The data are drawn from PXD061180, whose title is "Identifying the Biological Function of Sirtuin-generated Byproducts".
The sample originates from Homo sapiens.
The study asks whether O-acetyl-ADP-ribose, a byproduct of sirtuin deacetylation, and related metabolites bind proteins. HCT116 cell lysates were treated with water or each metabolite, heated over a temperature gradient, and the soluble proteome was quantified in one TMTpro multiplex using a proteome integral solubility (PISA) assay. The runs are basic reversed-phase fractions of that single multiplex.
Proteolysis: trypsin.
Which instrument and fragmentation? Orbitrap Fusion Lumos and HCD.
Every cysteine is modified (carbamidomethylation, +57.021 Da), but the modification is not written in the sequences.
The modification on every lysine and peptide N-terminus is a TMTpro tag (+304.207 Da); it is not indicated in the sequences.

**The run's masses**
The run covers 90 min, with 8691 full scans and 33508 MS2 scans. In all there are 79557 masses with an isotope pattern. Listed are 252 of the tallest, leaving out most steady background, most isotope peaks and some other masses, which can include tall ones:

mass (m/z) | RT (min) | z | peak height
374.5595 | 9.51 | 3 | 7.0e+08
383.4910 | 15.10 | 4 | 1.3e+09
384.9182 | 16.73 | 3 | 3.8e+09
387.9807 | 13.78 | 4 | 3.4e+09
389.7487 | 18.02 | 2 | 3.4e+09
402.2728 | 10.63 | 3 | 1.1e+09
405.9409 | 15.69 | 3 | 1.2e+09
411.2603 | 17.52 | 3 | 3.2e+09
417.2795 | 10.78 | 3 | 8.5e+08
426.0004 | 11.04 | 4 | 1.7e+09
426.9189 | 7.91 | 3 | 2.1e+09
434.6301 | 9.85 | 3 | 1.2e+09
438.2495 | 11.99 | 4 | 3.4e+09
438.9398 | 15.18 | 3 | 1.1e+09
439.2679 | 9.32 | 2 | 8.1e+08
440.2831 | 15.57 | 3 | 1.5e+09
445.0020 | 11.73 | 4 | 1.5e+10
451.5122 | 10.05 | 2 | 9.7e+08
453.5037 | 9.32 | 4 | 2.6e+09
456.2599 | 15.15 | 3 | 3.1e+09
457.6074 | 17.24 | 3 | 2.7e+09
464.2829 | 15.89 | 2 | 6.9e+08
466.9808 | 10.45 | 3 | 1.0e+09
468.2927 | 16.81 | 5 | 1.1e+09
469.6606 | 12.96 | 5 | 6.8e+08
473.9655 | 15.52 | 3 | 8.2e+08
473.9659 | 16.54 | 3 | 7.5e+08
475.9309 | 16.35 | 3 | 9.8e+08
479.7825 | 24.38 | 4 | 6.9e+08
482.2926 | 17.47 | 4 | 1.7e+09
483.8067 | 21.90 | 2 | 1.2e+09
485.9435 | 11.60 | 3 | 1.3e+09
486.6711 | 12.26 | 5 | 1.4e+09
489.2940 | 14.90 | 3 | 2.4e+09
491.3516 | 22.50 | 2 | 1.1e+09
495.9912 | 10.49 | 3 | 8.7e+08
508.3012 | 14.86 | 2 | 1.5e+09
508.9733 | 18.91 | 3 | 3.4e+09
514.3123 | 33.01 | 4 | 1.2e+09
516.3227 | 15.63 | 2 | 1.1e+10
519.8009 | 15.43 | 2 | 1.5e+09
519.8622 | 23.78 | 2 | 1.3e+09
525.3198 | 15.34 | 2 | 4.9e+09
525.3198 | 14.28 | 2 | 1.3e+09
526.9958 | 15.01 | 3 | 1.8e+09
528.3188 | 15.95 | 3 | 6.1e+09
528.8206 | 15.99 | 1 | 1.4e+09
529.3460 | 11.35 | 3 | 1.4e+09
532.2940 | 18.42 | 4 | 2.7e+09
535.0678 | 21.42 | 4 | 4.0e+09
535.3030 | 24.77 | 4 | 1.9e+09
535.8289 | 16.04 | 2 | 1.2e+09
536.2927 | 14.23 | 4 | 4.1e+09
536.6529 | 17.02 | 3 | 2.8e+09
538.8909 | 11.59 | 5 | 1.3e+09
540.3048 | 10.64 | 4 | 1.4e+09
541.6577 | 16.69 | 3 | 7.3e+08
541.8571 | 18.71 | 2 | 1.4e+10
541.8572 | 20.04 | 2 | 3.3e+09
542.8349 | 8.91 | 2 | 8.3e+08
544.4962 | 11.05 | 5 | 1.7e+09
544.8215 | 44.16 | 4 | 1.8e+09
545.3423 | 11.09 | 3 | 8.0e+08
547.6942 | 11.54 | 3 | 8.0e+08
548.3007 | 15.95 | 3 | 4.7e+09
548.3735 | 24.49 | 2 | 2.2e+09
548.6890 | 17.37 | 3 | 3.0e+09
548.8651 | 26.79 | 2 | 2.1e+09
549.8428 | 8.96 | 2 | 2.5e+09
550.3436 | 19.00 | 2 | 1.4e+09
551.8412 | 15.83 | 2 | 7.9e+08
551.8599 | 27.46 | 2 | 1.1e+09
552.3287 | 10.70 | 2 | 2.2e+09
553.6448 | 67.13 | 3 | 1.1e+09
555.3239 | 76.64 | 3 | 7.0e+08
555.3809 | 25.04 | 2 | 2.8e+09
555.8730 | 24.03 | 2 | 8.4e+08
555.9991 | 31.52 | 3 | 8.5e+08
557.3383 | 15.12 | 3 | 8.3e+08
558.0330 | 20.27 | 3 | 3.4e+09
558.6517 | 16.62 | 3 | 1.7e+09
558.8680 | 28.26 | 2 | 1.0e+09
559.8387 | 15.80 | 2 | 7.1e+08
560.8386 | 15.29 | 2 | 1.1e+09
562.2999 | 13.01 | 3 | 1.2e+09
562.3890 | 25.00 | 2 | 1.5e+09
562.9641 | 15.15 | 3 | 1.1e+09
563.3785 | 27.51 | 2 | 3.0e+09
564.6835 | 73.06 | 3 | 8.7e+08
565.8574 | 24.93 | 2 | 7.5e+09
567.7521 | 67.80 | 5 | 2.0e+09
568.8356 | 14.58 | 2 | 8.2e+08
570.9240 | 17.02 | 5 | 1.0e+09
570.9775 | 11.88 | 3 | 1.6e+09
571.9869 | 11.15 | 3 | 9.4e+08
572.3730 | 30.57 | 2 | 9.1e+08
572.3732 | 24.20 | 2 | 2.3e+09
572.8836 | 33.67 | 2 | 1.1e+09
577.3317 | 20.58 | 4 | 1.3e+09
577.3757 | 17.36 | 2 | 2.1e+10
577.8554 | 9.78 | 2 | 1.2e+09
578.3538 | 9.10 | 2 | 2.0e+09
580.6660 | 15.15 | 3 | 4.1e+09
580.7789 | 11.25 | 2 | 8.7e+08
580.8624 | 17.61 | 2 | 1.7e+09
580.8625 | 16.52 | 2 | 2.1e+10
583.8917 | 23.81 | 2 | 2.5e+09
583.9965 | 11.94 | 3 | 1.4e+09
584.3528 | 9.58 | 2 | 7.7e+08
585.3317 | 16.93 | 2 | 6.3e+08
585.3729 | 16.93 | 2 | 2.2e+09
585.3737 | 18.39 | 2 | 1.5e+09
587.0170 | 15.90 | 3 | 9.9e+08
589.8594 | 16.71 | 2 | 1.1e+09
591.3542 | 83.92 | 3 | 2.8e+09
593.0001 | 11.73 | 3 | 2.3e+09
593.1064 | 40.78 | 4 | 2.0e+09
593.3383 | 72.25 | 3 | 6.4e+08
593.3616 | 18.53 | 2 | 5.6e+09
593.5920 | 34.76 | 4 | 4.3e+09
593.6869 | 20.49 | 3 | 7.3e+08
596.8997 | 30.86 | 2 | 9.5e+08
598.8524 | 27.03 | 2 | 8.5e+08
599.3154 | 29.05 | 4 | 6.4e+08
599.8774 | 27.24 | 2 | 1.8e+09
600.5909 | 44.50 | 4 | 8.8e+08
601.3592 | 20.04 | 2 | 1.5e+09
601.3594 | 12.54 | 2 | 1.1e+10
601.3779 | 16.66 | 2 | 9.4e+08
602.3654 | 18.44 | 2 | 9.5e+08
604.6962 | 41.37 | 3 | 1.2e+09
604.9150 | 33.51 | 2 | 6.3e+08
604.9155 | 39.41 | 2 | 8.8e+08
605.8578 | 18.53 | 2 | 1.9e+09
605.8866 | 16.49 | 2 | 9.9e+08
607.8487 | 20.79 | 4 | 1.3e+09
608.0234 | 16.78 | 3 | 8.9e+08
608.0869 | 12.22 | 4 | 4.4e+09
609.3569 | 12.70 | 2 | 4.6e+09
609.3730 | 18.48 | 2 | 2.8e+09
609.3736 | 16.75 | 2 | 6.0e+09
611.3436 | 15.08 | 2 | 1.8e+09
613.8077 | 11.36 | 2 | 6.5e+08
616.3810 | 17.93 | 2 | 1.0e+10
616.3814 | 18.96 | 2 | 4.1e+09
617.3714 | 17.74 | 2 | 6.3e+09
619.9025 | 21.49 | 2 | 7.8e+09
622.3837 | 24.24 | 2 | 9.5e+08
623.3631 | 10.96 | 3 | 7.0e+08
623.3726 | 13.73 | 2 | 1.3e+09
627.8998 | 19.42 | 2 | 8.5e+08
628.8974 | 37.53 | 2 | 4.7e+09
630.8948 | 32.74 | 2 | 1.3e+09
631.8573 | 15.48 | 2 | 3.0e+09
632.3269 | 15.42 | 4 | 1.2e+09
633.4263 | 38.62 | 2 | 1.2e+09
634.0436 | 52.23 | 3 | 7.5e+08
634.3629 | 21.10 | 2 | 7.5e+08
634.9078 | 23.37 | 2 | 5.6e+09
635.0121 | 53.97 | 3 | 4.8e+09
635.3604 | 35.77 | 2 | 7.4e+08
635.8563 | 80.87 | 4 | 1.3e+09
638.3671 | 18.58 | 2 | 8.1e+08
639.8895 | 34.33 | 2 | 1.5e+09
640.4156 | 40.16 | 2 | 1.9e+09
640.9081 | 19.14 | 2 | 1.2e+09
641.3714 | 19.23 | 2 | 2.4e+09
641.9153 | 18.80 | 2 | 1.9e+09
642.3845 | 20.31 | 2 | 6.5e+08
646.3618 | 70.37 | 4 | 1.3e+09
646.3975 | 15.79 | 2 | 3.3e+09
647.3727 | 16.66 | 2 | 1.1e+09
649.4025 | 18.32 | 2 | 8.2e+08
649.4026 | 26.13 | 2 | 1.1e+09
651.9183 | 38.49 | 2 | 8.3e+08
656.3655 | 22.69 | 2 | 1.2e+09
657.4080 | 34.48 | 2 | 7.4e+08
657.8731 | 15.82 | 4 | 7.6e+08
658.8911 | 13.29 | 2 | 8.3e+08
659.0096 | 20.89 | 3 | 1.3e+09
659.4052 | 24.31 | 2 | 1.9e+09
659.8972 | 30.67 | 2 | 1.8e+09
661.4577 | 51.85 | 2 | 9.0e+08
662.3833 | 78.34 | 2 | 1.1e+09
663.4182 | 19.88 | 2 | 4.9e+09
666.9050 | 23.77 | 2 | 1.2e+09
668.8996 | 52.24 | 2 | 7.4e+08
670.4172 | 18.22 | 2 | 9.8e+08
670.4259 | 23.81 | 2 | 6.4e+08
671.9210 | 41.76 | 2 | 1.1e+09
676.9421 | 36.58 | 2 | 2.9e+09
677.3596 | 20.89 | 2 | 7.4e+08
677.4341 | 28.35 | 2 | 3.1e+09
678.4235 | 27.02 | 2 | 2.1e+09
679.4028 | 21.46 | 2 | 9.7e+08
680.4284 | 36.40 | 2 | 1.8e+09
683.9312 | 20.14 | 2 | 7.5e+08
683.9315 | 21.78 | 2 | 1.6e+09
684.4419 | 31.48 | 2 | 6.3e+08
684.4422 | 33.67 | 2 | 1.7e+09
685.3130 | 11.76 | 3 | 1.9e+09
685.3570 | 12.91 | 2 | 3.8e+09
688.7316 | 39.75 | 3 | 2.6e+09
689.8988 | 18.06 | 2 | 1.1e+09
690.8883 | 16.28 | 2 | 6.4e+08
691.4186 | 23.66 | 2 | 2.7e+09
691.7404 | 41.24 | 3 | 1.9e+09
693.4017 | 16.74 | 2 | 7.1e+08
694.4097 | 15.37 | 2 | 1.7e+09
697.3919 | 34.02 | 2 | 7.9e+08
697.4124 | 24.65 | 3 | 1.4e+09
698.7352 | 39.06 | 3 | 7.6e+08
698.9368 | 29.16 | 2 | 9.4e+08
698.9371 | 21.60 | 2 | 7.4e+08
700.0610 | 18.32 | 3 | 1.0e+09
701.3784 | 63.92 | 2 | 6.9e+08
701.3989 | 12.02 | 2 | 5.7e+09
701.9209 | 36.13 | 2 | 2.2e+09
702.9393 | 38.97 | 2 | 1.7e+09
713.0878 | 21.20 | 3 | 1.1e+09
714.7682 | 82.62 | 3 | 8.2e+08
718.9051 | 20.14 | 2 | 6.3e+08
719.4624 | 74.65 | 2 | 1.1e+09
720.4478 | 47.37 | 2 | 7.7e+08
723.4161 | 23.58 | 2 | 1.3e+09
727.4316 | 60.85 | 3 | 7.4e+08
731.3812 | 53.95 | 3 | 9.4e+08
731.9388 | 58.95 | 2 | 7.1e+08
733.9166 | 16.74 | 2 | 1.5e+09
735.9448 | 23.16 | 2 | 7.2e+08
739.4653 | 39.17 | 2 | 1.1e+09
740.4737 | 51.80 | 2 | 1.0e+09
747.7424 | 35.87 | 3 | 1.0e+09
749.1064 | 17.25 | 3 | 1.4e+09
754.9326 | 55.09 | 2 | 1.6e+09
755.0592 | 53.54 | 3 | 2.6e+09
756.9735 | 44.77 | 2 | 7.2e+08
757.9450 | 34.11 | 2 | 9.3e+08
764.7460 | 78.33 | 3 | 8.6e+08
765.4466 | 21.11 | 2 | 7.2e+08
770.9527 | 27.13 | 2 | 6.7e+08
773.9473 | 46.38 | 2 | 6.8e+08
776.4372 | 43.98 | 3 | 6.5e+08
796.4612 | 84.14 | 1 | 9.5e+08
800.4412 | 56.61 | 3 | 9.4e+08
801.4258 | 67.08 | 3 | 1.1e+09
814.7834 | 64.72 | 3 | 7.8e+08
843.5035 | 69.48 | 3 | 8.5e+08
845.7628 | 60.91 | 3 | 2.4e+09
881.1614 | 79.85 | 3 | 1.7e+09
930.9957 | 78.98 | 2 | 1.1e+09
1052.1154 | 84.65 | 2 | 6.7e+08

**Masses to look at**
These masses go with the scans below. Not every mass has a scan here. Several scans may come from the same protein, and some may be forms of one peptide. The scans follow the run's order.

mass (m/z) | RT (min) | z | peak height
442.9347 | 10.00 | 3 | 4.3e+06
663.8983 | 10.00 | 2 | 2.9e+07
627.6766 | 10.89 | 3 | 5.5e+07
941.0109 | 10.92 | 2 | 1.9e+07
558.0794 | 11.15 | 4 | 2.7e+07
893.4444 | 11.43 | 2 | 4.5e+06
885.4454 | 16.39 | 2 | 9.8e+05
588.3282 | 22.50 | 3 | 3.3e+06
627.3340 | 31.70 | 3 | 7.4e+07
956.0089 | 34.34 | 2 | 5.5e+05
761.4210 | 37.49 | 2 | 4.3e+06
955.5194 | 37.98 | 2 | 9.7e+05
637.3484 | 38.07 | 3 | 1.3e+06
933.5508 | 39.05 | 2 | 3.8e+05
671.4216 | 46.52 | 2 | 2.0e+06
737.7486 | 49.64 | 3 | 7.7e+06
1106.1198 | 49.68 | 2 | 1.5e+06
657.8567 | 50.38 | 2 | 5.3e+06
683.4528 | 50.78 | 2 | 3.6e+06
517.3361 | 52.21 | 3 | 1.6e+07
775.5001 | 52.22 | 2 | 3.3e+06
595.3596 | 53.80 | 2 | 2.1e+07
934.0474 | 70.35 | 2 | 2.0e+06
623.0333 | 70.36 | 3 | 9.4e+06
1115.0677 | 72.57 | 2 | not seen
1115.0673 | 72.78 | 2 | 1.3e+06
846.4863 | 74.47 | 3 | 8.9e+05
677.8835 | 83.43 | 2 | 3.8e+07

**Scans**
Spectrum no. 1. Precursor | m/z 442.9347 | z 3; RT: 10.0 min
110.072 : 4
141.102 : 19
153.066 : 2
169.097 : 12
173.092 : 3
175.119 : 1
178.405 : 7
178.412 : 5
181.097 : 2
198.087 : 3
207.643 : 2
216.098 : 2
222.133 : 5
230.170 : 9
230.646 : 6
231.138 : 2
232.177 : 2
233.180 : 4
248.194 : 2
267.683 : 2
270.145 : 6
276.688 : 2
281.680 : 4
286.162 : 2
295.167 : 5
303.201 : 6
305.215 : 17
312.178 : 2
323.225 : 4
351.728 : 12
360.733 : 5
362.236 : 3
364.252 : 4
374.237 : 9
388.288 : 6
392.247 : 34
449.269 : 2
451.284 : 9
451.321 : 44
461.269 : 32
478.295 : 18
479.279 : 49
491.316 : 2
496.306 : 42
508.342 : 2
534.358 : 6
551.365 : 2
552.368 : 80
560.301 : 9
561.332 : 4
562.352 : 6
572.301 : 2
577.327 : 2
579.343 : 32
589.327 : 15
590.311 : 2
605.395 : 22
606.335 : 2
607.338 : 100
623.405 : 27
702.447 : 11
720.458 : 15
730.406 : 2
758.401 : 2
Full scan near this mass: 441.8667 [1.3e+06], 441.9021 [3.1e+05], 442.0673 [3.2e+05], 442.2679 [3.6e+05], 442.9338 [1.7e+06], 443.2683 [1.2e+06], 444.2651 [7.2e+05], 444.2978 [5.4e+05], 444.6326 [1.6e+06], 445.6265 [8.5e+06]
Candidate peptides:
  SSQPATK | 0.99
From: Golgin subfamily A member 3 (GOLGA3, Q08378)
Peak labels:
451.321	y1 +K
552.368	y2 +T
276.688	y2(2+)
623.405	y3 +A
720.458	y4 +P
360.733	y4(2+)
392.247	b1 +S
479.279	b2 +S
607.338	b3 +Q
534.358	y2-H2O
267.683	y2-H2O(2+)
605.395	y3-H2O
303.201	y3-H2O(2+)
702.447	y4-H2O
351.728	y4-H2O(2+)
461.269	b2-H2O
589.327	b3-H2O
590.311	b3-NH3
758.401	b5-NH3
364.252	a1
451.284	a2
579.343	a3
141.102	int(PA-CO)
169.097	int(PA)
173.092	int(AT)
198.087	int(SQ-H2O)
216.098	int(SQ)
270.145	int(PAT)
305.215	whole tag

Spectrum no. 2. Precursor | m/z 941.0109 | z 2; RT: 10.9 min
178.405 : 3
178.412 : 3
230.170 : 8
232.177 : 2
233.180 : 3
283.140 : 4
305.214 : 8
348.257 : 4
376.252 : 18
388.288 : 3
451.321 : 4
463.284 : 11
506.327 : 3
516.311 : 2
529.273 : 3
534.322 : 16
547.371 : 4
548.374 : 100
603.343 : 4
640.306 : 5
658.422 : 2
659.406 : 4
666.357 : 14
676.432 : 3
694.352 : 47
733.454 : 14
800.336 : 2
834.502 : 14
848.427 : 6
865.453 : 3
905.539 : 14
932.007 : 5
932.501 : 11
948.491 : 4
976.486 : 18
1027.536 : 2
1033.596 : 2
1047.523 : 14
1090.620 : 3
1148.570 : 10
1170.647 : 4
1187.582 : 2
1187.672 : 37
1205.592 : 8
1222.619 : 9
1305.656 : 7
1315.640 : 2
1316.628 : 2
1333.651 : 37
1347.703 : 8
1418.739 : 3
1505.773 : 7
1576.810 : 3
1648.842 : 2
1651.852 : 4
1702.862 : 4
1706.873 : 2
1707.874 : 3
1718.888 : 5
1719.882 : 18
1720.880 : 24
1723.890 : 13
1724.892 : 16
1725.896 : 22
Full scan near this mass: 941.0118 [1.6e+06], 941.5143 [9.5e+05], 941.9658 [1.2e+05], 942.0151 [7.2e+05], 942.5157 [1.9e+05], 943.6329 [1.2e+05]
Candidate peptides:
  ASACPGQATGQPK | 0.99
From: Rho GTPase-activating protein 29 (ARHGAP29, Q52LW3)
Peak labels:
451.321	y1 +K
548.374	y2 +P
676.432	y3 +Q
733.454	y4 +G
834.502	y5 +T
905.539	y6 +A
1033.596	y7 +Q
1090.620	y8 +G
1187.672	y9 +P
1347.703	y10 +C
1418.739	y11 +A
1505.773	y12 +S
376.252	b1 +A
463.284	b2 +S
534.322	b3 +A
694.352	b4 +C
848.427	b6 +PG
976.486	b7 +Q
1047.523	b8 +A
1148.570	b9 +T
1205.592	b10 +G
1333.651	b11 +Q
658.422	y3-H2O
659.406	y3-NH3
1170.647	y9-NH3
516.311	b3-H2O
1187.582	b10-H2O
1315.640	b11-H2O
1316.628	b11-NH3
348.257	a1
506.327	a3
666.357	a4
948.491	a7
1305.656	a11
932.007	parent-H2O(2+)
932.501	parent-NH3(2+)
283.140	int(PGQ)
305.214	whole tag

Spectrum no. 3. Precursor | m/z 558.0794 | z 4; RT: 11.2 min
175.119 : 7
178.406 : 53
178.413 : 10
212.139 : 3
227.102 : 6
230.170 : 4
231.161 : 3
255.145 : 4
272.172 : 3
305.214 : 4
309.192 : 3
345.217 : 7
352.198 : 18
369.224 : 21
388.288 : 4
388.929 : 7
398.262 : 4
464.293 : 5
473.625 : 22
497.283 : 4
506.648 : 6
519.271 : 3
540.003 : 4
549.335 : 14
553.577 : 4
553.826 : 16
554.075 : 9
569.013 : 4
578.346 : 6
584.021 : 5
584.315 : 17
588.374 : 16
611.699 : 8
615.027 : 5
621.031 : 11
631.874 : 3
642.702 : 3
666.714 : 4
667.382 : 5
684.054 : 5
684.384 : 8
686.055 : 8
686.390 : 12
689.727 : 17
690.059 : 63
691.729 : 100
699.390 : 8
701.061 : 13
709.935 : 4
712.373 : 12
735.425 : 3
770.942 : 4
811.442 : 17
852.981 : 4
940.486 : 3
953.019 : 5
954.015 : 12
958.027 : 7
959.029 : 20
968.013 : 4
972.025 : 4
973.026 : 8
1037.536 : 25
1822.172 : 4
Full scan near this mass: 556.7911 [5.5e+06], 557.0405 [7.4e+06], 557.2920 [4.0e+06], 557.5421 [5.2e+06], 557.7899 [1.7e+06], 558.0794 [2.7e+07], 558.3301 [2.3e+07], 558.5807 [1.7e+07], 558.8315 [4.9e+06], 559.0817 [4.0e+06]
Candidate peptides:
  RVEAKPEVQSQPPR | 0.99
From: Ras GTPase-activating protein-binding protein 2 (G3BP2, Q9UN86)
Peak labels:
175.119	y1 +R
272.172	y2 +P
369.224	y3 +P
497.283	y4 +Q
584.315	y5 +S
712.373	y6 +Q
811.442	y7 +V
940.486	y8 +E
1037.536	y9 +P
519.271	y9(2+)
735.425	y10(2+) +K
770.942	y11(2+) +A
231.161	b1(2+) +R
345.217	b3(2+) +VE
398.262	b5(3+) +AK
709.935	b7(2+) +PE
473.625	b7(3+)
506.648	b8(3+) +V
549.335	b9(3+) +Q
578.346	b10(3+) +S
621.031	b11(3+) +Q
255.145	y2-NH3
352.198	y3-NH3
588.374	b5-NH3(2+)
553.577	parent-H2O(4+)
553.826	parent-NH3(4+)
305.214	whole tag
554.075	parent-NH3(4+) 13C

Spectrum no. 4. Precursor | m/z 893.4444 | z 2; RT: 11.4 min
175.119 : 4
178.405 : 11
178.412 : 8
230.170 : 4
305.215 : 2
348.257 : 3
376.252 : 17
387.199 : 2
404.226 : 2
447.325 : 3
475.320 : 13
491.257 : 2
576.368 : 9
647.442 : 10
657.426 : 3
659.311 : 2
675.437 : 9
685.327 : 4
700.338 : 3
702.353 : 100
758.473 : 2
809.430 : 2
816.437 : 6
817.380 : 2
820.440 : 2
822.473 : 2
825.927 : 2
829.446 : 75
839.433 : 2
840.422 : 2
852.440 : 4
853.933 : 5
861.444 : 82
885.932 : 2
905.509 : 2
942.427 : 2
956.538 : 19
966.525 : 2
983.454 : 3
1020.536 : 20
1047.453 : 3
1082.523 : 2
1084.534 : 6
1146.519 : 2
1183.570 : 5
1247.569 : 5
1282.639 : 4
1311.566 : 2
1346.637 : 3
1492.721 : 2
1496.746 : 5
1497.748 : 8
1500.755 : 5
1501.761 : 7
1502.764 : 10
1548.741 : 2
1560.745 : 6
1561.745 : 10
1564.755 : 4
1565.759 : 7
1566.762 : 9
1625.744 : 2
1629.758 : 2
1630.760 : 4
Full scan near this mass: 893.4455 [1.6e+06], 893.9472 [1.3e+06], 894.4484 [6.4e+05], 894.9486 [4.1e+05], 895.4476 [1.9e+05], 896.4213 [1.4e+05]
Candidate peptides:
  AVTVM(ox)M(ox)DPNSTQR | 0.99
From: Exportin-5 (XPO5, Q9HAV4)
Peak labels:
175.119	y1 +R
404.226	y3 +TQ
491.257	y4 +S
702.353	y6 +PN
817.380	y7 +D
1311.566	y11
376.252	b1 +A
475.320	b2 +V
576.368	b3 +T
675.437	b4 +V
822.473	b5 +M(ox)
1084.534	b7 +M(ox)D
387.199	y3-NH3
685.327	y6-NH3
1047.453	y9-CH4SO
1146.519	y10-CH4SO
1247.569	y11-CH4SO
1346.637	y12-CH4SO
657.426	b4-H2O
758.473	b5-CH4SO
905.509	b6-CH4SO
1020.536	b7-CH4SO
348.257	a1
447.325	a2
647.442	a4
861.444	parent-CH4SO(2+)
305.215	whole tag

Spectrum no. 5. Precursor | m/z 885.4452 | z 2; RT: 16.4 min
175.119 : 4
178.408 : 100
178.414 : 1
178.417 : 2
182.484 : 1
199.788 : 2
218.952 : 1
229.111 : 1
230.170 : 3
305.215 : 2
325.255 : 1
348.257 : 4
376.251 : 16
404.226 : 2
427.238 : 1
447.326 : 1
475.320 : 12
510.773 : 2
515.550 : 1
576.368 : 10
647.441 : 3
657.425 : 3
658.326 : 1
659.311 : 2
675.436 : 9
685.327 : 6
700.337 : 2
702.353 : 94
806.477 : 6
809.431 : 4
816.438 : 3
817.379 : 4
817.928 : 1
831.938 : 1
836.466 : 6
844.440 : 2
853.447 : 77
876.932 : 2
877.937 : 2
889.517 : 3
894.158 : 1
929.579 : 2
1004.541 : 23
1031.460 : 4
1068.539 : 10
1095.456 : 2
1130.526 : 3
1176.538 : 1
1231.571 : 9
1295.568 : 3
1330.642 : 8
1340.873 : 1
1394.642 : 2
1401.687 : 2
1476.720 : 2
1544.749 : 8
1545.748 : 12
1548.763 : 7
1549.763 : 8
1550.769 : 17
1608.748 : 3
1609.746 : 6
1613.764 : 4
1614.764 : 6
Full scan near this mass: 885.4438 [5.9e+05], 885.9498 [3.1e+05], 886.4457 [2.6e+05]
Relative to scan 4, this peptide measures about 16.00 Da lighter. The peaks in common include that scan's b1, b2, b3, b4, y1, y3, y6 and y7. Moved by the same mass: that scan's b5 to 806.477, b7 to 1068.539, y11 to 1295.568.
Candidate peptides:
  AVTVMM(ox)DPNSTQR | 0.95
From: Exportin-5 (XPO5, Q9HAV4)
Peak labels:
175.119	y1 +R
404.226	y3 +TQ
702.353	y6 +PNS
817.379	y7 +D
1095.456	y9 +MM(ox)
1295.568	y11 +TV
1394.642	y12 +V
376.251	b1 +A
475.320	b2 +V
576.368	b3 +T
675.436	b4 +V
806.477	b5 +M
1068.539	b7 +M(ox)D
685.327	y6-NH3
1031.460	y9-CH4SO
1130.526	y10-CH4SO
1231.571	y11-CH4SO
1330.642	y12-CH4SO
657.425	b4-H2O
889.517	b6-CH4SO
1004.541	b7-CH4SO
348.257	a1
447.326	a2
647.441	a4
853.447	parent-CH4SO(2+)
876.932	parent-NH3(2+)
305.215	whole tag

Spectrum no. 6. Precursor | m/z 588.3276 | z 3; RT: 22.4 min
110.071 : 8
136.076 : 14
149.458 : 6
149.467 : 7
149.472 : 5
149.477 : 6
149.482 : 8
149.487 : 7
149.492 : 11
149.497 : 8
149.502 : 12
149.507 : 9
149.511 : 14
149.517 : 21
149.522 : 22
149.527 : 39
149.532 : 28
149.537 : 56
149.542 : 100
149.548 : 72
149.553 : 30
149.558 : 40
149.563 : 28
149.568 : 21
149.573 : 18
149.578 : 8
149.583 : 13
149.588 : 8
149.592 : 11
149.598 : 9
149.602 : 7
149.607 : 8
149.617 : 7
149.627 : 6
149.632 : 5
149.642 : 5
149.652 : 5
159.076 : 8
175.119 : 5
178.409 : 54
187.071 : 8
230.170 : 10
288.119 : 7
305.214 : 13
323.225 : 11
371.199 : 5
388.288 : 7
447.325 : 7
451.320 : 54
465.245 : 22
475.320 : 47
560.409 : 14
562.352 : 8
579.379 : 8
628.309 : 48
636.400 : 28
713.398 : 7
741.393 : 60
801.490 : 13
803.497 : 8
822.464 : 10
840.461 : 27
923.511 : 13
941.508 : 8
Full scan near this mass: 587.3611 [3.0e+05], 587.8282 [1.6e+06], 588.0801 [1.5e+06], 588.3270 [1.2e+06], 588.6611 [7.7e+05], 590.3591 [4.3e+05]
Candidate peptides:
  CYLVTGEGQK | 0.99
From: Nuclear pore complex protein Nup160 (NUP160, Q12769)
Peak labels:
451.320	y1 +K
579.379	y2 +Q
636.400	y3 +G
822.464	y5 +GE
923.511	y6 +T
465.245	b1 +C
628.309	b2 +Y
741.393	b3 +L
840.461	b4 +V
941.508	b5 +T
562.352	y2-NH3
713.398	a3
288.119	int(TGE)
136.076	imm Y
305.214	whole tag

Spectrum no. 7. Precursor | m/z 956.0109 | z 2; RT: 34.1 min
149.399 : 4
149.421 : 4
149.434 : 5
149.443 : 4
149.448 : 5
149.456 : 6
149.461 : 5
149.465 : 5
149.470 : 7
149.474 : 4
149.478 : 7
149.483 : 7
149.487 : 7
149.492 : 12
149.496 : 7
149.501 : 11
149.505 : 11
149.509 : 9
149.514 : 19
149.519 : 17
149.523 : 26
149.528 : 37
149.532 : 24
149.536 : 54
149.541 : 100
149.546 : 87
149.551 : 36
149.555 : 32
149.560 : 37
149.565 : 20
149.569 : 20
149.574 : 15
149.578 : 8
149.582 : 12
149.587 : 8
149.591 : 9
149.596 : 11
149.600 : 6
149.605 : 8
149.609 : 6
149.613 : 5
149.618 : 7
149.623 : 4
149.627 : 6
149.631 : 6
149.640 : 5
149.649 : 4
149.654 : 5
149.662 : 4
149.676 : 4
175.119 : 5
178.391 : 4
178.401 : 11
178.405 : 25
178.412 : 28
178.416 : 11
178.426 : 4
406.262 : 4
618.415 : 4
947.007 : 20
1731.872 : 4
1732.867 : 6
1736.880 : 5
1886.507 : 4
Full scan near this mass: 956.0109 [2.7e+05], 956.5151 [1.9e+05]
Candidate peptides: not identified

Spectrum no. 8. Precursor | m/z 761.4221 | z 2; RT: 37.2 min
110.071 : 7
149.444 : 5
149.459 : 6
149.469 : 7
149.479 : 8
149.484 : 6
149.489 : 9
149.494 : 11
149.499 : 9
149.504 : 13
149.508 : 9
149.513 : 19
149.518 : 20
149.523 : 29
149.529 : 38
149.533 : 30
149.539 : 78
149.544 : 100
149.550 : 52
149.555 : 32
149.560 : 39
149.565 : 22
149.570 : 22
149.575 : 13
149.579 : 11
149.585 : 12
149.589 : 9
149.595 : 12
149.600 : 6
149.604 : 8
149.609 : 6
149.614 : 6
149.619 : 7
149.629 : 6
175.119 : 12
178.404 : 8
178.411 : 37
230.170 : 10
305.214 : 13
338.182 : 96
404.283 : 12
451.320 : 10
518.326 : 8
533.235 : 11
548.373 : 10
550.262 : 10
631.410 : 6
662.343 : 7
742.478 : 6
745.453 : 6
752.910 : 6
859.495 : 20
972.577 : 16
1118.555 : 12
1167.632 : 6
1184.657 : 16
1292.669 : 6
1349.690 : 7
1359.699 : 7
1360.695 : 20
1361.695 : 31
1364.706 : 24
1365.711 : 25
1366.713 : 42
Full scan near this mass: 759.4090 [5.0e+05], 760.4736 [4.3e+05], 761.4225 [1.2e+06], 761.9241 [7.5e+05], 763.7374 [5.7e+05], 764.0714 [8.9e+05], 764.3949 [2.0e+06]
Candidate peptides:
  VNLNNIPDYR | 0.99
From: Exportin-5 (XPO5, Q9HAV4)
Peak labels:
175.119	y1 +R
338.182	y2 +Y
550.262	y4 +PD
1118.555	y9
404.283	b1 +V
518.326	b2 +N
631.410	b3 +L
745.453	b4 +N
859.495	b5 +N
972.577	b6 +I
1184.657	b8 +PD
533.235	y4-NH3
1167.632	b8-NH3
752.910	parent-NH3(2+)
305.214	whole tag

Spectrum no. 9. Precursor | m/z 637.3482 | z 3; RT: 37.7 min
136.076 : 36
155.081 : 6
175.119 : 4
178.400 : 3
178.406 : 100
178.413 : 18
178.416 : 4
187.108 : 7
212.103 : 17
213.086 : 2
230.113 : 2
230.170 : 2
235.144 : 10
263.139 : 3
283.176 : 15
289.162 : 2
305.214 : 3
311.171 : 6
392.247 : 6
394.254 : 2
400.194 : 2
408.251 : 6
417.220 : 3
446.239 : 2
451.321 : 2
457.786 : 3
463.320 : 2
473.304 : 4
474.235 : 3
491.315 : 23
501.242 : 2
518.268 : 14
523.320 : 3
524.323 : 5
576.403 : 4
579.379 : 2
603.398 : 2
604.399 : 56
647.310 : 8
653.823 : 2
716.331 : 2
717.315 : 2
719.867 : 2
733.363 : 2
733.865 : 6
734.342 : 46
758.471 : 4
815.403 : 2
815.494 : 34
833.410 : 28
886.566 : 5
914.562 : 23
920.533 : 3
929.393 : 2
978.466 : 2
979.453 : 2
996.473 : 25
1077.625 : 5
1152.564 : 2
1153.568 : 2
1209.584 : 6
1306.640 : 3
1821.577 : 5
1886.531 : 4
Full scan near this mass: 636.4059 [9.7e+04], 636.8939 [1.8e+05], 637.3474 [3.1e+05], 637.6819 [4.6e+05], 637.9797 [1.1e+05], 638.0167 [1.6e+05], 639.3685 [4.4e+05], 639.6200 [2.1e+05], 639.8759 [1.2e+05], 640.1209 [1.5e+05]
Candidate peptides:
  SVLPGGVYVSETQNR | 0.99
From: Nuclear pore complex protein Nup160 (NUP160, Q12769)
Peak labels:
175.119	y1 +R
289.162	y2 +N
417.220	y3 +Q
518.268	y4 +T
647.310	y5 +E
734.342	y6 +S
833.410	y7 +V
996.473	y8 +Y
1152.564	y10 +GV
1209.584	y11 +G
1306.640	y12 +P
653.823	y12(2+)
392.247	b1 +S
491.315	b2 +V
604.399	b3 +L
758.471	b5 +PG
815.494	b6 +G
914.562	b7 +V
1077.625	b8 +Y
400.194	y3-NH3
501.242	y4-NH3
716.331	y6-H2O
717.315	y6-NH3
815.403	y7-H2O
978.466	y8-H2O
979.453	y8-NH3
473.304	b2-H2O
463.320	a2
576.403	a3
886.566	a7
155.081	int(PG)
187.108	int(VS)
212.103	int(PGG)
230.113	int(TQ)
235.144	int(VY-CO)
263.139	int(VY)
311.171	int(PGGV)
474.235	int(PGGVY)
136.076	imm Y
305.214	whole tag
1153.568	y10 13C

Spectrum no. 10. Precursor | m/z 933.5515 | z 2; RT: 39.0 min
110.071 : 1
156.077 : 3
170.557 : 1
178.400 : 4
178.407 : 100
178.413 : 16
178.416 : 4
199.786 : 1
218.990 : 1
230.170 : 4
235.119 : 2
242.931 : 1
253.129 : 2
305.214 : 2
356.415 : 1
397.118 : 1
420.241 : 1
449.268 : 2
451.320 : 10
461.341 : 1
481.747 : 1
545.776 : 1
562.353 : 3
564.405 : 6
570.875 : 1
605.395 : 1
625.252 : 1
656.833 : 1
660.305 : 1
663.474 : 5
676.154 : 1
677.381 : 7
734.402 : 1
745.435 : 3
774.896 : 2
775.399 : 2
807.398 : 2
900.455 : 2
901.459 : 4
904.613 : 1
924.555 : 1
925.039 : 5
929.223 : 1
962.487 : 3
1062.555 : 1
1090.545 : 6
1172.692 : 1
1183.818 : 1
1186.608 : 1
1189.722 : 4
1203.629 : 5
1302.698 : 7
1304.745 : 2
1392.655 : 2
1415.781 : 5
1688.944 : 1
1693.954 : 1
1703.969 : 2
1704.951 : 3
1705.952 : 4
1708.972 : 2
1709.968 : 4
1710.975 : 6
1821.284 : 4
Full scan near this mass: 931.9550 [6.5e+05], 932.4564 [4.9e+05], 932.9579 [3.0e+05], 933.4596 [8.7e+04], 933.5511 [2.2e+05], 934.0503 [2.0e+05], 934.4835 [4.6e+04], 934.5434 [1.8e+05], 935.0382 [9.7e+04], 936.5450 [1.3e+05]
Candidate peptides:
  GSIDGNNQLVIK | 0.99
From: Eukaryotic translation initiation factor 2 subunit 2 (EIF2S2, P20042)
Peak labels:
451.320	y1 +K
564.405	y2 +I
663.474	y3 +V
904.613	y5 +QL
1189.722	y8 +GNN
1304.745	y9 +D
449.268	b2 +GS
562.353	b3 +I
677.381	b4 +D
734.402	b5 +G
962.487	b7 +NN
1090.545	b8 +Q
1203.629	b9 +L
1302.698	b10 +V
1415.781	b11 +I
1172.692	y8-NH3
1186.608	b9-NH3
1062.555	a8
925.039	parent-NH3(2+)
305.214	whole tag

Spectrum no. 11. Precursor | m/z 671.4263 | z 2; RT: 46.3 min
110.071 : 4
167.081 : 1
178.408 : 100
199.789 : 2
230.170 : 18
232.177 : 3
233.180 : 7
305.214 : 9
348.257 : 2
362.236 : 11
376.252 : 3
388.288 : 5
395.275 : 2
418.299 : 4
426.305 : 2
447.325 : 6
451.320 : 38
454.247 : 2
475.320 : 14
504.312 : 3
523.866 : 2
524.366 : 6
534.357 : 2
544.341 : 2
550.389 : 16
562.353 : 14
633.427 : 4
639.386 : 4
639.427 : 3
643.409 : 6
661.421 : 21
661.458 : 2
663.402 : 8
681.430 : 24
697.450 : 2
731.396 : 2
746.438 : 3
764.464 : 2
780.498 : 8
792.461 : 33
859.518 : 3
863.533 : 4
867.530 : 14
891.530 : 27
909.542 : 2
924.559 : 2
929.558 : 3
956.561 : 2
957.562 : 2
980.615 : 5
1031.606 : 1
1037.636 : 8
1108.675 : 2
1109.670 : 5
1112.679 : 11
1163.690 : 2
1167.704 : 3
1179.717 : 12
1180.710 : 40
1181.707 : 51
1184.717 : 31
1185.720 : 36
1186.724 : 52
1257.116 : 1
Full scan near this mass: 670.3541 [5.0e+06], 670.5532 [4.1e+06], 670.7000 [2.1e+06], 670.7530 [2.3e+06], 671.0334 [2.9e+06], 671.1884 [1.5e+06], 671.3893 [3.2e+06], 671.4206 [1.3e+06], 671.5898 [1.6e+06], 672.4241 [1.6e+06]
Candidate peptides:
  AVSVMVK | 0.99
From: Titin (TTN, Q8WZ42)
Peak labels:
451.320	y1 +K
550.389	y2 +V
681.430	y3 +M
780.498	y4 +V
867.530	y5 +S
376.252	b1 +A
475.320	b2 +V
562.353	b3 +S
661.421	b4 +V
792.461	b5 +M
891.530	b6 +V
544.341	b3-H2O
643.409	b4-H2O
348.257	a1
447.325	a2
534.357	a3
633.427	a4
764.464	a5
863.533	a6
305.214	whole tag

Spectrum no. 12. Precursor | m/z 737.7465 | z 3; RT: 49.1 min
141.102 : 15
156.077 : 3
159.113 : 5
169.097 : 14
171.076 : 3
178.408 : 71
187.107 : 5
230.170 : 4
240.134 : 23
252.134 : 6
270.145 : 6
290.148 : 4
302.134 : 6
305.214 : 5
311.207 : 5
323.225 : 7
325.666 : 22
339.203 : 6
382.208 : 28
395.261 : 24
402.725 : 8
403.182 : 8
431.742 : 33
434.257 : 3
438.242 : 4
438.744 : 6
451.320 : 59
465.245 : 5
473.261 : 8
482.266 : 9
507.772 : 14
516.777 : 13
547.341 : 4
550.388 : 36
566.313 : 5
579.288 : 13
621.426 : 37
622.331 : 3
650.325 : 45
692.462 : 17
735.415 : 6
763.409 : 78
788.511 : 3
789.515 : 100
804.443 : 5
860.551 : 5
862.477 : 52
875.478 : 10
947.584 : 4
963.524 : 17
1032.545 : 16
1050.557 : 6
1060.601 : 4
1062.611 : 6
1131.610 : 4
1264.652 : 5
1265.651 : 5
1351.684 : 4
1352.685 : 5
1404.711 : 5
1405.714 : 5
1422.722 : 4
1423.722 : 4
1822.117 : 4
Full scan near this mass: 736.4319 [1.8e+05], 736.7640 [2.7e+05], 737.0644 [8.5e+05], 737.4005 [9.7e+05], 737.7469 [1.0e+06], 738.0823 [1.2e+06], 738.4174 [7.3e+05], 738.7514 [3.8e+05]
Candidate peptides:
  CNALVTSVDSAPAAVK | 0.99
From: RAD51-associated protein 1 (RAD51AP1, Q96B01)
Peak labels:
451.320	y1 +K
550.388	y2 +V
621.426	y3 +A
692.462	y4 +A
789.515	y5 +P
395.261	y5(2+)
860.551	y6 +A
947.584	y7 +S
1062.611	y8 +D
465.245	b1 +C
579.288	b2 +N
650.325	b3 +A
763.409	b4 +L
862.477	b5 +V
963.524	b6 +T
1050.557	b7 +S
1264.652	b9 +VD
1351.684	b10 +S
1422.722	b11 +A
1032.545	b7-H2O
1131.610	b8-H2O
1404.711	b11-H2O
622.331	a3
735.415	a4
141.102	int(AP-CO)
159.113	int(SV-CO)
169.097	int(AP)
187.107	int(SV)
240.134	int(APA)
302.134	int(SVD)
339.203	int(PAAV)
403.182	int(TSVD)
305.214	whole tag
1265.651	b9 13C
1352.685	b10 13C
1405.714	b11-H2O 13C
1423.722	b11 13C

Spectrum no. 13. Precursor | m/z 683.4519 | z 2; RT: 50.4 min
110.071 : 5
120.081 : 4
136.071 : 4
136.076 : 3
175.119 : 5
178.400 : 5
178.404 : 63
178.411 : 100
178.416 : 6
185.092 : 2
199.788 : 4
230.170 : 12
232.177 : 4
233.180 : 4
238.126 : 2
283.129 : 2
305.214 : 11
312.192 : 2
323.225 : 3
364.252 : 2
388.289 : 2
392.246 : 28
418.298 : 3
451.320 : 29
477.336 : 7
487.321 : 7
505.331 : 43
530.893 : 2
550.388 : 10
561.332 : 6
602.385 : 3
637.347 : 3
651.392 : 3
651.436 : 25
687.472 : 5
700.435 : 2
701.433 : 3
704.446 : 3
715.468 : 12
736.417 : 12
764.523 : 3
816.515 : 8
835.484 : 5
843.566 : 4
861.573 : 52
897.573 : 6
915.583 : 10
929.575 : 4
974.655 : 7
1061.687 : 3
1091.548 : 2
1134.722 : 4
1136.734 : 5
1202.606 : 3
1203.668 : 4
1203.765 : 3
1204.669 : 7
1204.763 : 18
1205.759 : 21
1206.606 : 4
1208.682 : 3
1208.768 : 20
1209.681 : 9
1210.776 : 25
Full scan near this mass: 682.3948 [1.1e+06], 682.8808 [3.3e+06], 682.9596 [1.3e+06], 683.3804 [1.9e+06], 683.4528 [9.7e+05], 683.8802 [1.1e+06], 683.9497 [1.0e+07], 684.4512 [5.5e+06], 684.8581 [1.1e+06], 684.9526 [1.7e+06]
Candidate peptides:
  SIPITVK | 0.90
  SLPITVK | 0.10
From: Titin (TTN, Q8WZ42) (or a close relative)
Peak labels, taking the likeliest candidate:
451.320	y1 +K
550.388	y2 +V
651.436	y3 +T
764.523	y4 +I
861.573	y5 +P
974.655	y6 +I
392.246	b1 +S
505.331	b2 +I
602.385	b3 +P
715.468	b4 +I
816.515	b5 +T
915.583	b6 +V
843.566	y5-H2O
487.321	b2-H2O
897.573	b6-H2O
364.252	a1
477.336	a2
687.472	a4
312.192	int(PIT)
305.214	whole tag

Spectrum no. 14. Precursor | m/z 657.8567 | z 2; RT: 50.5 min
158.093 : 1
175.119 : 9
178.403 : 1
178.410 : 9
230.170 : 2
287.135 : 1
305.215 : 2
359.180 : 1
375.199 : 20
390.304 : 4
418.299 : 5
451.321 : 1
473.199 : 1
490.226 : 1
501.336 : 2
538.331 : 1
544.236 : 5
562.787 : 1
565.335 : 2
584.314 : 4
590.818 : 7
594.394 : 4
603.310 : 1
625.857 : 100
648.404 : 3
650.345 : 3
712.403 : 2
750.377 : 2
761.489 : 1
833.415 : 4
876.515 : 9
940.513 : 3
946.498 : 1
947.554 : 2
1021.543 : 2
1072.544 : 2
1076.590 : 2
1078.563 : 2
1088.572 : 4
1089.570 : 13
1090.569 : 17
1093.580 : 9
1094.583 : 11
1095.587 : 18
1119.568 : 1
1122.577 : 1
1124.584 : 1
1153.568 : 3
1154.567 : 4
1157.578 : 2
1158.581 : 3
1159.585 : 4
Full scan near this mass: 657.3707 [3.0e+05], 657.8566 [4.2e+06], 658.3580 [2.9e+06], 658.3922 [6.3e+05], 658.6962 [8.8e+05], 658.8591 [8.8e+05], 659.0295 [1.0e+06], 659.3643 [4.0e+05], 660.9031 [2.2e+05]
Candidate peptides:
  LM(ox)FLDAER | 0.99
From: Mechanosensitive cation channel TMEM63B (TMEM63B, Q5T3F8)
Peak labels:
175.119	y1 +R
375.199	y3 +AE
490.226	y4 +D
603.310	y5 +L
750.377	y6 +F
418.299	b1 +L
565.335	b2 +M(ox)
712.403	b3 +F
940.513	b5 +LD
158.093	y1-NH3
287.135	y2-NH3
473.199	y4-NH3
833.415	y7-CH4SO
501.336	b2-CH4SO
648.404	b3-CH4SO
761.489	b4-CH4SO
876.515	b5-CH4SO
947.554	b6-CH4SO
1076.590	b7-CH4SO
1122.577	b7-H2O
390.304	a1
625.857	parent-CH4SO(2+)
305.215	whole tag

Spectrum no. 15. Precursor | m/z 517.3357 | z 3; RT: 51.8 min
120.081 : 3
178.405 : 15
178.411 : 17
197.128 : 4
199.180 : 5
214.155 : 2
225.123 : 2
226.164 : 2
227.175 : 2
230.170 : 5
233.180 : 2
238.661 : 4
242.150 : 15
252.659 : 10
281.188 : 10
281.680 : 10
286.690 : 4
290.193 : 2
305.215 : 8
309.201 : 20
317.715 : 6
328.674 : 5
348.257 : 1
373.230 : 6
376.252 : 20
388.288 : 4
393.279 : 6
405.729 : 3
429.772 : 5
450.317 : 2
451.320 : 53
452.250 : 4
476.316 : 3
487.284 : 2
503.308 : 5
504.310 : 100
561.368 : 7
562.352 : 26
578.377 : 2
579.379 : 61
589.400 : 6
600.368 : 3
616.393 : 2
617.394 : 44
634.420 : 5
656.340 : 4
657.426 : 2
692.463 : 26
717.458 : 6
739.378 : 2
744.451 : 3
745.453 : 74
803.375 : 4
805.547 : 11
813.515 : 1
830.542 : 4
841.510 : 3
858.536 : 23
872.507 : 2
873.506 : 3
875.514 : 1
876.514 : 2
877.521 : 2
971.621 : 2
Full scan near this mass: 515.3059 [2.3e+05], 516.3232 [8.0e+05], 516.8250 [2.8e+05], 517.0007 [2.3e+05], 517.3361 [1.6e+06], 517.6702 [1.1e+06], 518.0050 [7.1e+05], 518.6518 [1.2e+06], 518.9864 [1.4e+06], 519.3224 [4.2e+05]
Candidate peptides:
  AQLQLLQK | 0.99
From: Golgin subfamily A member 3 (GOLGA3, Q08378)
Peak labels:
451.320	y1 +K
226.164	y1(2+)
579.379	y2 +Q
290.193	y2(2+)
692.463	y3 +L
805.547	y4 +L
376.252	b1 +A
504.310	b2 +Q
617.394	b3 +L
745.453	b4 +Q
858.536	b5 +L
971.621	b6 +L
561.368	y2-H2O
562.352	y2-NH3
281.680	y2-NH3(2+)
487.284	b2-NH3
600.368	b3-NH3
841.510	b5-NH3
348.257	a1
476.316	a2
589.400	a3
717.458	a4
830.542	a5
199.180	int(LL-CO)
214.155	int(QL-CO)
227.175	int(LL)
242.150	int(QL)
305.215	whole tag

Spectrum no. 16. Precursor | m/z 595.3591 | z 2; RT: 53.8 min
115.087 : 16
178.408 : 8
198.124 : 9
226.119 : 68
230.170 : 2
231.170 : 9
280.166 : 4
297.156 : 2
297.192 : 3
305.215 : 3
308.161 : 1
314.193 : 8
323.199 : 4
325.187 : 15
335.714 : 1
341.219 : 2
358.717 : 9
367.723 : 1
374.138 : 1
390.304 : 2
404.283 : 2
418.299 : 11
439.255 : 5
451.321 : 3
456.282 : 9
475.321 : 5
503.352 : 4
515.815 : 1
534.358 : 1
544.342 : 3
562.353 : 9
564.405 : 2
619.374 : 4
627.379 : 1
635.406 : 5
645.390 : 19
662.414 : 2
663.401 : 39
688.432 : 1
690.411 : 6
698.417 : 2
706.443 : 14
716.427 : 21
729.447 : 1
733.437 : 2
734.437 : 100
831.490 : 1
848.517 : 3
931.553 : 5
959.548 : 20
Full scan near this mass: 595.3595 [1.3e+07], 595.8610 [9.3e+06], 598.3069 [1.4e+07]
Candidate peptides:
  LGSTAPQVL | 0.99
From: NSFL1 cofactor p47 (NSFL1C, Q9UNZ2)
Peak labels:
231.170	y2 +VL
456.282	y4 +PQ
418.299	b1 +L
475.321	b2 +G
562.353	b3 +S
663.401	b4 +T
734.437	b5 +A
831.490	b6 +P
959.548	b7 +Q
341.219	y3-H2O
439.255	y4-NH3
544.342	b3-H2O
645.390	b4-H2O
716.427	b5-H2O
390.304	a1
534.358	a3
635.406	a4
706.443	a5
931.553	a7
198.124	int(PQ-CO)
226.119	int(PQ)
297.156	int(APQ)
325.187	int(PQV)
305.215	whole tag

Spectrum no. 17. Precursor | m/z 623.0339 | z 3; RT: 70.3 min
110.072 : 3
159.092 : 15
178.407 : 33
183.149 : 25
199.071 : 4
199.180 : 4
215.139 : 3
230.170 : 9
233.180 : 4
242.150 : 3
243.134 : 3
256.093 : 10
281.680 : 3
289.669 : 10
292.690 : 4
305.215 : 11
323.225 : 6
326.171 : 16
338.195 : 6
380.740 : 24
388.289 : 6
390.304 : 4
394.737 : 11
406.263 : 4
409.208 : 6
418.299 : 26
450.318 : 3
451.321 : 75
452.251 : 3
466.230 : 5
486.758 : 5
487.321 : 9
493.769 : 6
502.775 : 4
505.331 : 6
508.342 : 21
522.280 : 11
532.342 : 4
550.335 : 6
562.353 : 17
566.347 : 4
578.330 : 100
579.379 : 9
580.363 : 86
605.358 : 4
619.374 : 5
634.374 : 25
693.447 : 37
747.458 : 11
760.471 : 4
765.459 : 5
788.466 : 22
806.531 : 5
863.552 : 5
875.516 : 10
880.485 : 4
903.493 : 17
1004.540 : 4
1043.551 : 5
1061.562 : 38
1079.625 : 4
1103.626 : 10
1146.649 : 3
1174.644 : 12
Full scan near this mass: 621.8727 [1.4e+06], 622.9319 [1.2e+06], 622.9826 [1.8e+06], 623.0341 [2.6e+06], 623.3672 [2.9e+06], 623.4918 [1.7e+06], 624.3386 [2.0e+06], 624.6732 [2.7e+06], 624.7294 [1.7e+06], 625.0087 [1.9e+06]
Candidate peptides:
  LCPIDTGLIEK | 0.99
From: DNA (cytosine-5)-methyltransferase 1 (DNMT1, P26358)
Peak labels:
451.321	y1 +K
580.363	y2 +E
693.447	y3 +I
806.531	y4 +L
863.552	y5 +G
1079.625	y7 +DT
418.299	b1 +L
578.330	b2 +C
788.466	b4 +PI
903.493	b5 +D
1004.540	b6 +T
1061.562	b7 +G
1174.644	b8 +L
562.353	y2-H2O
281.680	y2-H2O(2+)
1043.551	b7-H2O
390.304	a1
550.335	a2
760.471	a4
1146.649	a8
215.139	int(IE-CO)
243.134	int(IE)
326.171	int(PID)
305.215	whole tag

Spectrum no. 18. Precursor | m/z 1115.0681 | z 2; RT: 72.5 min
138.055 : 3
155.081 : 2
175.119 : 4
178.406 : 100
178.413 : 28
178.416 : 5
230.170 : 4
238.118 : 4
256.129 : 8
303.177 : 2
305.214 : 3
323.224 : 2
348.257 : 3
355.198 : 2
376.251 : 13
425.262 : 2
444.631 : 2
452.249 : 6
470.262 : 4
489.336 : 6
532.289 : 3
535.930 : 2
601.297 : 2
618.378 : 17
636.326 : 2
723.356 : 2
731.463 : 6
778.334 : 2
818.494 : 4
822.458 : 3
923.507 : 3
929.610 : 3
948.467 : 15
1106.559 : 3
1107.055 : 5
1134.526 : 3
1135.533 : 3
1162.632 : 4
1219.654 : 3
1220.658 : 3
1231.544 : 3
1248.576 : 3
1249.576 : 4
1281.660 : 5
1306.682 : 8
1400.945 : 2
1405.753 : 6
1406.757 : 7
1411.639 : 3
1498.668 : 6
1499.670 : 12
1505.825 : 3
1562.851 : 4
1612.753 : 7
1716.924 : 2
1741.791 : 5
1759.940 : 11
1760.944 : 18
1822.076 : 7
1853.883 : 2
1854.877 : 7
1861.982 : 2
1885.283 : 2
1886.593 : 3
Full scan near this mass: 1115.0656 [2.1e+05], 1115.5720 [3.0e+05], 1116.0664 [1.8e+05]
Candidate peptides:
  ALEISYNGEPQSWFQR | 0.99
From: DNA (cytosine-5)-methyltransferase 1 (DNMT1, P26358)
Peak labels:
175.119	y1 +R
303.177	y2 +Q
636.326	y4 +WF
723.356	y5 +S
948.467	y7 +PQ
1134.526	y9 +GE
1248.576	y10 +N
1411.639	y11 +Y
1498.668	y12 +S
1853.883	y15 +LEI
376.251	b1 +A
489.336	b2 +L
618.378	b3 +E
731.463	b4 +I
818.494	b5 +S
1281.660	b9
1231.544	y10-NH3
348.257	a1
1106.559	parent-NH3(2+)
305.214	whole tag
1107.055	parent-NH3(2+) 13C
1135.533	y9 13C
1249.576	y10 13C

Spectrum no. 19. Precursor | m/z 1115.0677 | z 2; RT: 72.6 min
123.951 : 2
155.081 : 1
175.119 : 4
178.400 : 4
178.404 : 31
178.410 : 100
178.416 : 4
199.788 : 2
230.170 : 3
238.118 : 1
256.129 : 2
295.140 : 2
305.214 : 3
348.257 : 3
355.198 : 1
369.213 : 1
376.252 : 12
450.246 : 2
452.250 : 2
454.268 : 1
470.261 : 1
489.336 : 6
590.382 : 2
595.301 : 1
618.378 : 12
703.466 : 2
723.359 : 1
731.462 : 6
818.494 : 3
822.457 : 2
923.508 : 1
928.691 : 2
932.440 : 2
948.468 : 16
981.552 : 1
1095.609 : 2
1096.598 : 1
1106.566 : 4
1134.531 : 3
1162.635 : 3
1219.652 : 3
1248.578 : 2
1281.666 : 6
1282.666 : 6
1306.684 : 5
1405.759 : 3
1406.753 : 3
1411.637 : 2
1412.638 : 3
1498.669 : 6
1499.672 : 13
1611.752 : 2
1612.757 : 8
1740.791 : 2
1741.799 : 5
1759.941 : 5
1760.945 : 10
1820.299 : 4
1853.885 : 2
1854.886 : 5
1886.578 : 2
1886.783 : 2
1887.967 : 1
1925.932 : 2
Same precursor as scan 18 and at about the same time. The peaks in common include scan 18's y1, y5, y7, y9, y10, y11, y12 and y15.
Candidate peptides:
  ALEISYNGEPQSWFQR | 0.99
From: DNA (cytosine-5)-methyltransferase 1 (DNMT1, P26358)
Peak labels:
175.119	y1 +R
450.246	y3 +FQ
723.359	y5 +SW
948.468	y7 +PQ
1134.531	y9 +GE
1248.578	y10 +N
1411.637	y11 +Y
1498.669	y12 +S
1611.752	y13 +I
1740.791	y14 +E
1853.885	y15 +L
376.252	b1 +A
489.336	b2 +L
618.378	b3 +E
731.462	b4 +I
818.494	b5 +S
981.552	b6 +Y
1095.609	b7 +N
1281.666	b9 +GE
348.257	a1
590.382	a3
703.466	a4
305.214	whole tag
1282.666	b9 13C

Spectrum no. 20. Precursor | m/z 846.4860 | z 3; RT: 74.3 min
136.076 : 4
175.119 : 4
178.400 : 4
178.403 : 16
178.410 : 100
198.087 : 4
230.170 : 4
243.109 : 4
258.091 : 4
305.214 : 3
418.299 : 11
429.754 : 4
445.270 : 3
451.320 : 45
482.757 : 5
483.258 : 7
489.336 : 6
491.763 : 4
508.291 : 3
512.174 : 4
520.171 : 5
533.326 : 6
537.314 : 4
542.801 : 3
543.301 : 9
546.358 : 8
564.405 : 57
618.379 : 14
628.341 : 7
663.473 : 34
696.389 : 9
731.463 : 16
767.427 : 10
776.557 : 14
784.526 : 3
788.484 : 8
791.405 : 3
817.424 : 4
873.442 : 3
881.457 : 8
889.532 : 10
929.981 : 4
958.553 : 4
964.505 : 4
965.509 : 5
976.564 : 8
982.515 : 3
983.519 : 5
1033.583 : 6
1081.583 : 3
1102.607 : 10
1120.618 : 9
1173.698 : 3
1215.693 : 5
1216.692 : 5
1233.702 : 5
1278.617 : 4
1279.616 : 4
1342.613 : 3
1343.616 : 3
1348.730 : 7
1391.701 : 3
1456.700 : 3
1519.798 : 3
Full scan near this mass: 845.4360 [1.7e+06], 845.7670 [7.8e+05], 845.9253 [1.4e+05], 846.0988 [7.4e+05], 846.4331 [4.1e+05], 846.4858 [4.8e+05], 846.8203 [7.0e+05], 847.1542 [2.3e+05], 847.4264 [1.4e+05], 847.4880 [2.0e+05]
Compared with scan 10, this peptide measures about 671.35 Da heavier. The peaks in common include scan 10's y1, y2 and y3. Shifted by that mass: that scan's b2 to 1120.618 (b9 here), b3 to 1233.702 (b10 here), b4 to 1348.730 (b11 here).
Candidate peptides:
  LAELGTSGSIDGNNQLVIK | 0.99
From: Eukaryotic translation initiation factor 2 subunit 2 (EIF2S2, P20042)
Peak labels:
451.320	y1 +K
564.405	y2 +I
663.473	y3 +V
776.557	y4 +L
418.299	b1 +L
489.336	b2 +A
618.379	b3 +E
731.463	b4 +L
788.484	b5 +G
889.532	b6 +T
976.564	b7 +S
1033.583	b8 +G
1120.618	b9 +S
1233.702	b10 +I
1348.730	b11 +D
1519.798	b13 +GN
958.553	b7-H2O
1102.607	b9-H2O
1215.693	b10-H2O
243.109	int(NQ)
305.214	whole tag
1216.692	b10-H2O 13C

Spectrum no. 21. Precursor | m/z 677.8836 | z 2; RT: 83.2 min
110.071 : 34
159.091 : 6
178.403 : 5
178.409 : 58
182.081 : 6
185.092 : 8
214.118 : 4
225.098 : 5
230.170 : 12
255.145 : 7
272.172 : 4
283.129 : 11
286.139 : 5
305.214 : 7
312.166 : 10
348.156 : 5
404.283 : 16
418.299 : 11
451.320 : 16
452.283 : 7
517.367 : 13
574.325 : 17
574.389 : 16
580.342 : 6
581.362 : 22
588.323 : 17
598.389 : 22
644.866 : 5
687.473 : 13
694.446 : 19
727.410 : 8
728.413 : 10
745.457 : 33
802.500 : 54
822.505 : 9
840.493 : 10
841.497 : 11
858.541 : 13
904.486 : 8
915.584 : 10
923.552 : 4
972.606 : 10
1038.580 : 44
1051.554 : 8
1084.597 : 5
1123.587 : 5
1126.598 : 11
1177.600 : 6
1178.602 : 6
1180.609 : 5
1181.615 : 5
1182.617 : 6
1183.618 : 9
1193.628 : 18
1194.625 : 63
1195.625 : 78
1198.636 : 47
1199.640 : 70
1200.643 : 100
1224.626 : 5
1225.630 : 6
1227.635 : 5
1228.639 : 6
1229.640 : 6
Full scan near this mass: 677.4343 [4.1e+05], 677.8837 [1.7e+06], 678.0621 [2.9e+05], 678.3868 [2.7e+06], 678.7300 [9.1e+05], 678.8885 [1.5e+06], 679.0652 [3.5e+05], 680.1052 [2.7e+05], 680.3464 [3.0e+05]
Candidate peptides:
  FQFLWGPR | 0.90
From: Melanoma-associated antigen B2 (MAGEB2, O15479)
Peak labels:
272.172	y2 +PR
452.283	b1 +F
580.342	b2 +Q
727.410	b3 +F
840.493	b4 +L
255.145	y2-NH3
312.166	y3-NH3
159.091	imm W
305.214	whole tag

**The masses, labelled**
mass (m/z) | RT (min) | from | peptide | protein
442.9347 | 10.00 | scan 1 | SSQPATK | GOLGA3
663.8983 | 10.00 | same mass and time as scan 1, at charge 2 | SSQPATK | GOLGA3
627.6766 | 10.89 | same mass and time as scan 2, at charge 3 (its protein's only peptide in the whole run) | ASACPGQATGQPK | ARHGAP29 (rests on one peptide)
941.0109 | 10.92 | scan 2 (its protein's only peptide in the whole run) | ASACPGQATGQPK | ARHGAP29 (rests on one peptide)
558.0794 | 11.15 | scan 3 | RVEAKPEVQSQPPR | G3BP2
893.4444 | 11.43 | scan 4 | AVTVM(ox)M(ox)DPNSTQR | XPO5
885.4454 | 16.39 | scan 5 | AVTVMM(ox)DPNSTQR | XPO5
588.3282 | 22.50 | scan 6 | CYLVTGEGQK | NUP160
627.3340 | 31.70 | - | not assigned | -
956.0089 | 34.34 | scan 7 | not assigned | -
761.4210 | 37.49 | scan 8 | VNLNNIPDYR | XPO5
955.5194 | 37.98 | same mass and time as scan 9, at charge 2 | SVLPGGVYVSETQNR | NUP160
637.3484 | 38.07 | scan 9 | SVLPGGVYVSETQNR | NUP160
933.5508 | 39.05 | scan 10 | GSIDGNNQLVIK | EIF2S2
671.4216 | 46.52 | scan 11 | AVSVMVK | TTN
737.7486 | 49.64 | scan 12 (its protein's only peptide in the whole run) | CNALVTSVDSAPAAVK | RAD51AP1 (rests on one peptide)
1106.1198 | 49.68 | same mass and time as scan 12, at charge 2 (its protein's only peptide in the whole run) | CNALVTSVDSAPAAVK | RAD51AP1 (rests on one peptide)
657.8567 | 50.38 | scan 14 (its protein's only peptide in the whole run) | LM(ox)FLDAER | TMEM63B (rests on one peptide)
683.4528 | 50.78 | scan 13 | SIPITVK | TTN (or a close relative)
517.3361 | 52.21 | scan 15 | AQLQLLQK | GOLGA3
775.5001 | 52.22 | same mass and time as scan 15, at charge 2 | AQLQLLQK | GOLGA3
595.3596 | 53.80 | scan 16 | LGSTAPQVL | NSFL1C
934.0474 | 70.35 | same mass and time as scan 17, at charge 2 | LCPIDTGLIEK | DNMT1
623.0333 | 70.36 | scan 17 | LCPIDTGLIEK | DNMT1
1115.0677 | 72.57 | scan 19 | ALEISYNGEPQSWFQR | DNMT1
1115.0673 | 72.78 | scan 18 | ALEISYNGEPQSWFQR | DNMT1
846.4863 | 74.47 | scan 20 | LAELGTSGSIDGNNQLVIK | EIF2S2
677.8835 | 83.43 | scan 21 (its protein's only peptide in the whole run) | FQFLWGPR | MAGEB2 (rests on one peptide)

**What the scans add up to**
- Scans 1 and 15: 2 peptides of Golgin subfamily A member 3 (GOLGA3, Q08378). These scans cover residues 174-180 and 1263-1270 of its 1498 residues.
- Scans 4, 5 and 8: 2 peptides of Exportin-5 (XPO5, Q9HAV4). These scans cover residues 16-28 and 878-887 of its 1204 residues.
- Scans 6 and 9: 2 peptides of Nuclear pore complex protein Nup160 (NUP160, Q12769). These scans cover residues 136-150 and 916-925 of its 1436 residues.
- Scans 10 and 20: 2 peptides of Eukaryotic translation initiation factor 2 subunit 2 (EIF2S2, P20042). These scans cover residues 241-259 of its 333 residues.
- Scans 11 and 13: 2 peptides of Titin (TTN, Q8WZ42). These scans cover residues 25718-25724 and 30057-30063 of its 34350 residues. 1 of the peptides could also come from a close relative.
- Scans 17, 18 and 19: 2 peptides of DNA (cytosine-5)-methyltransferase 1 (DNMT1, P26358). These scans cover residues 419-429 and 1383-1398 of its 1616 residues.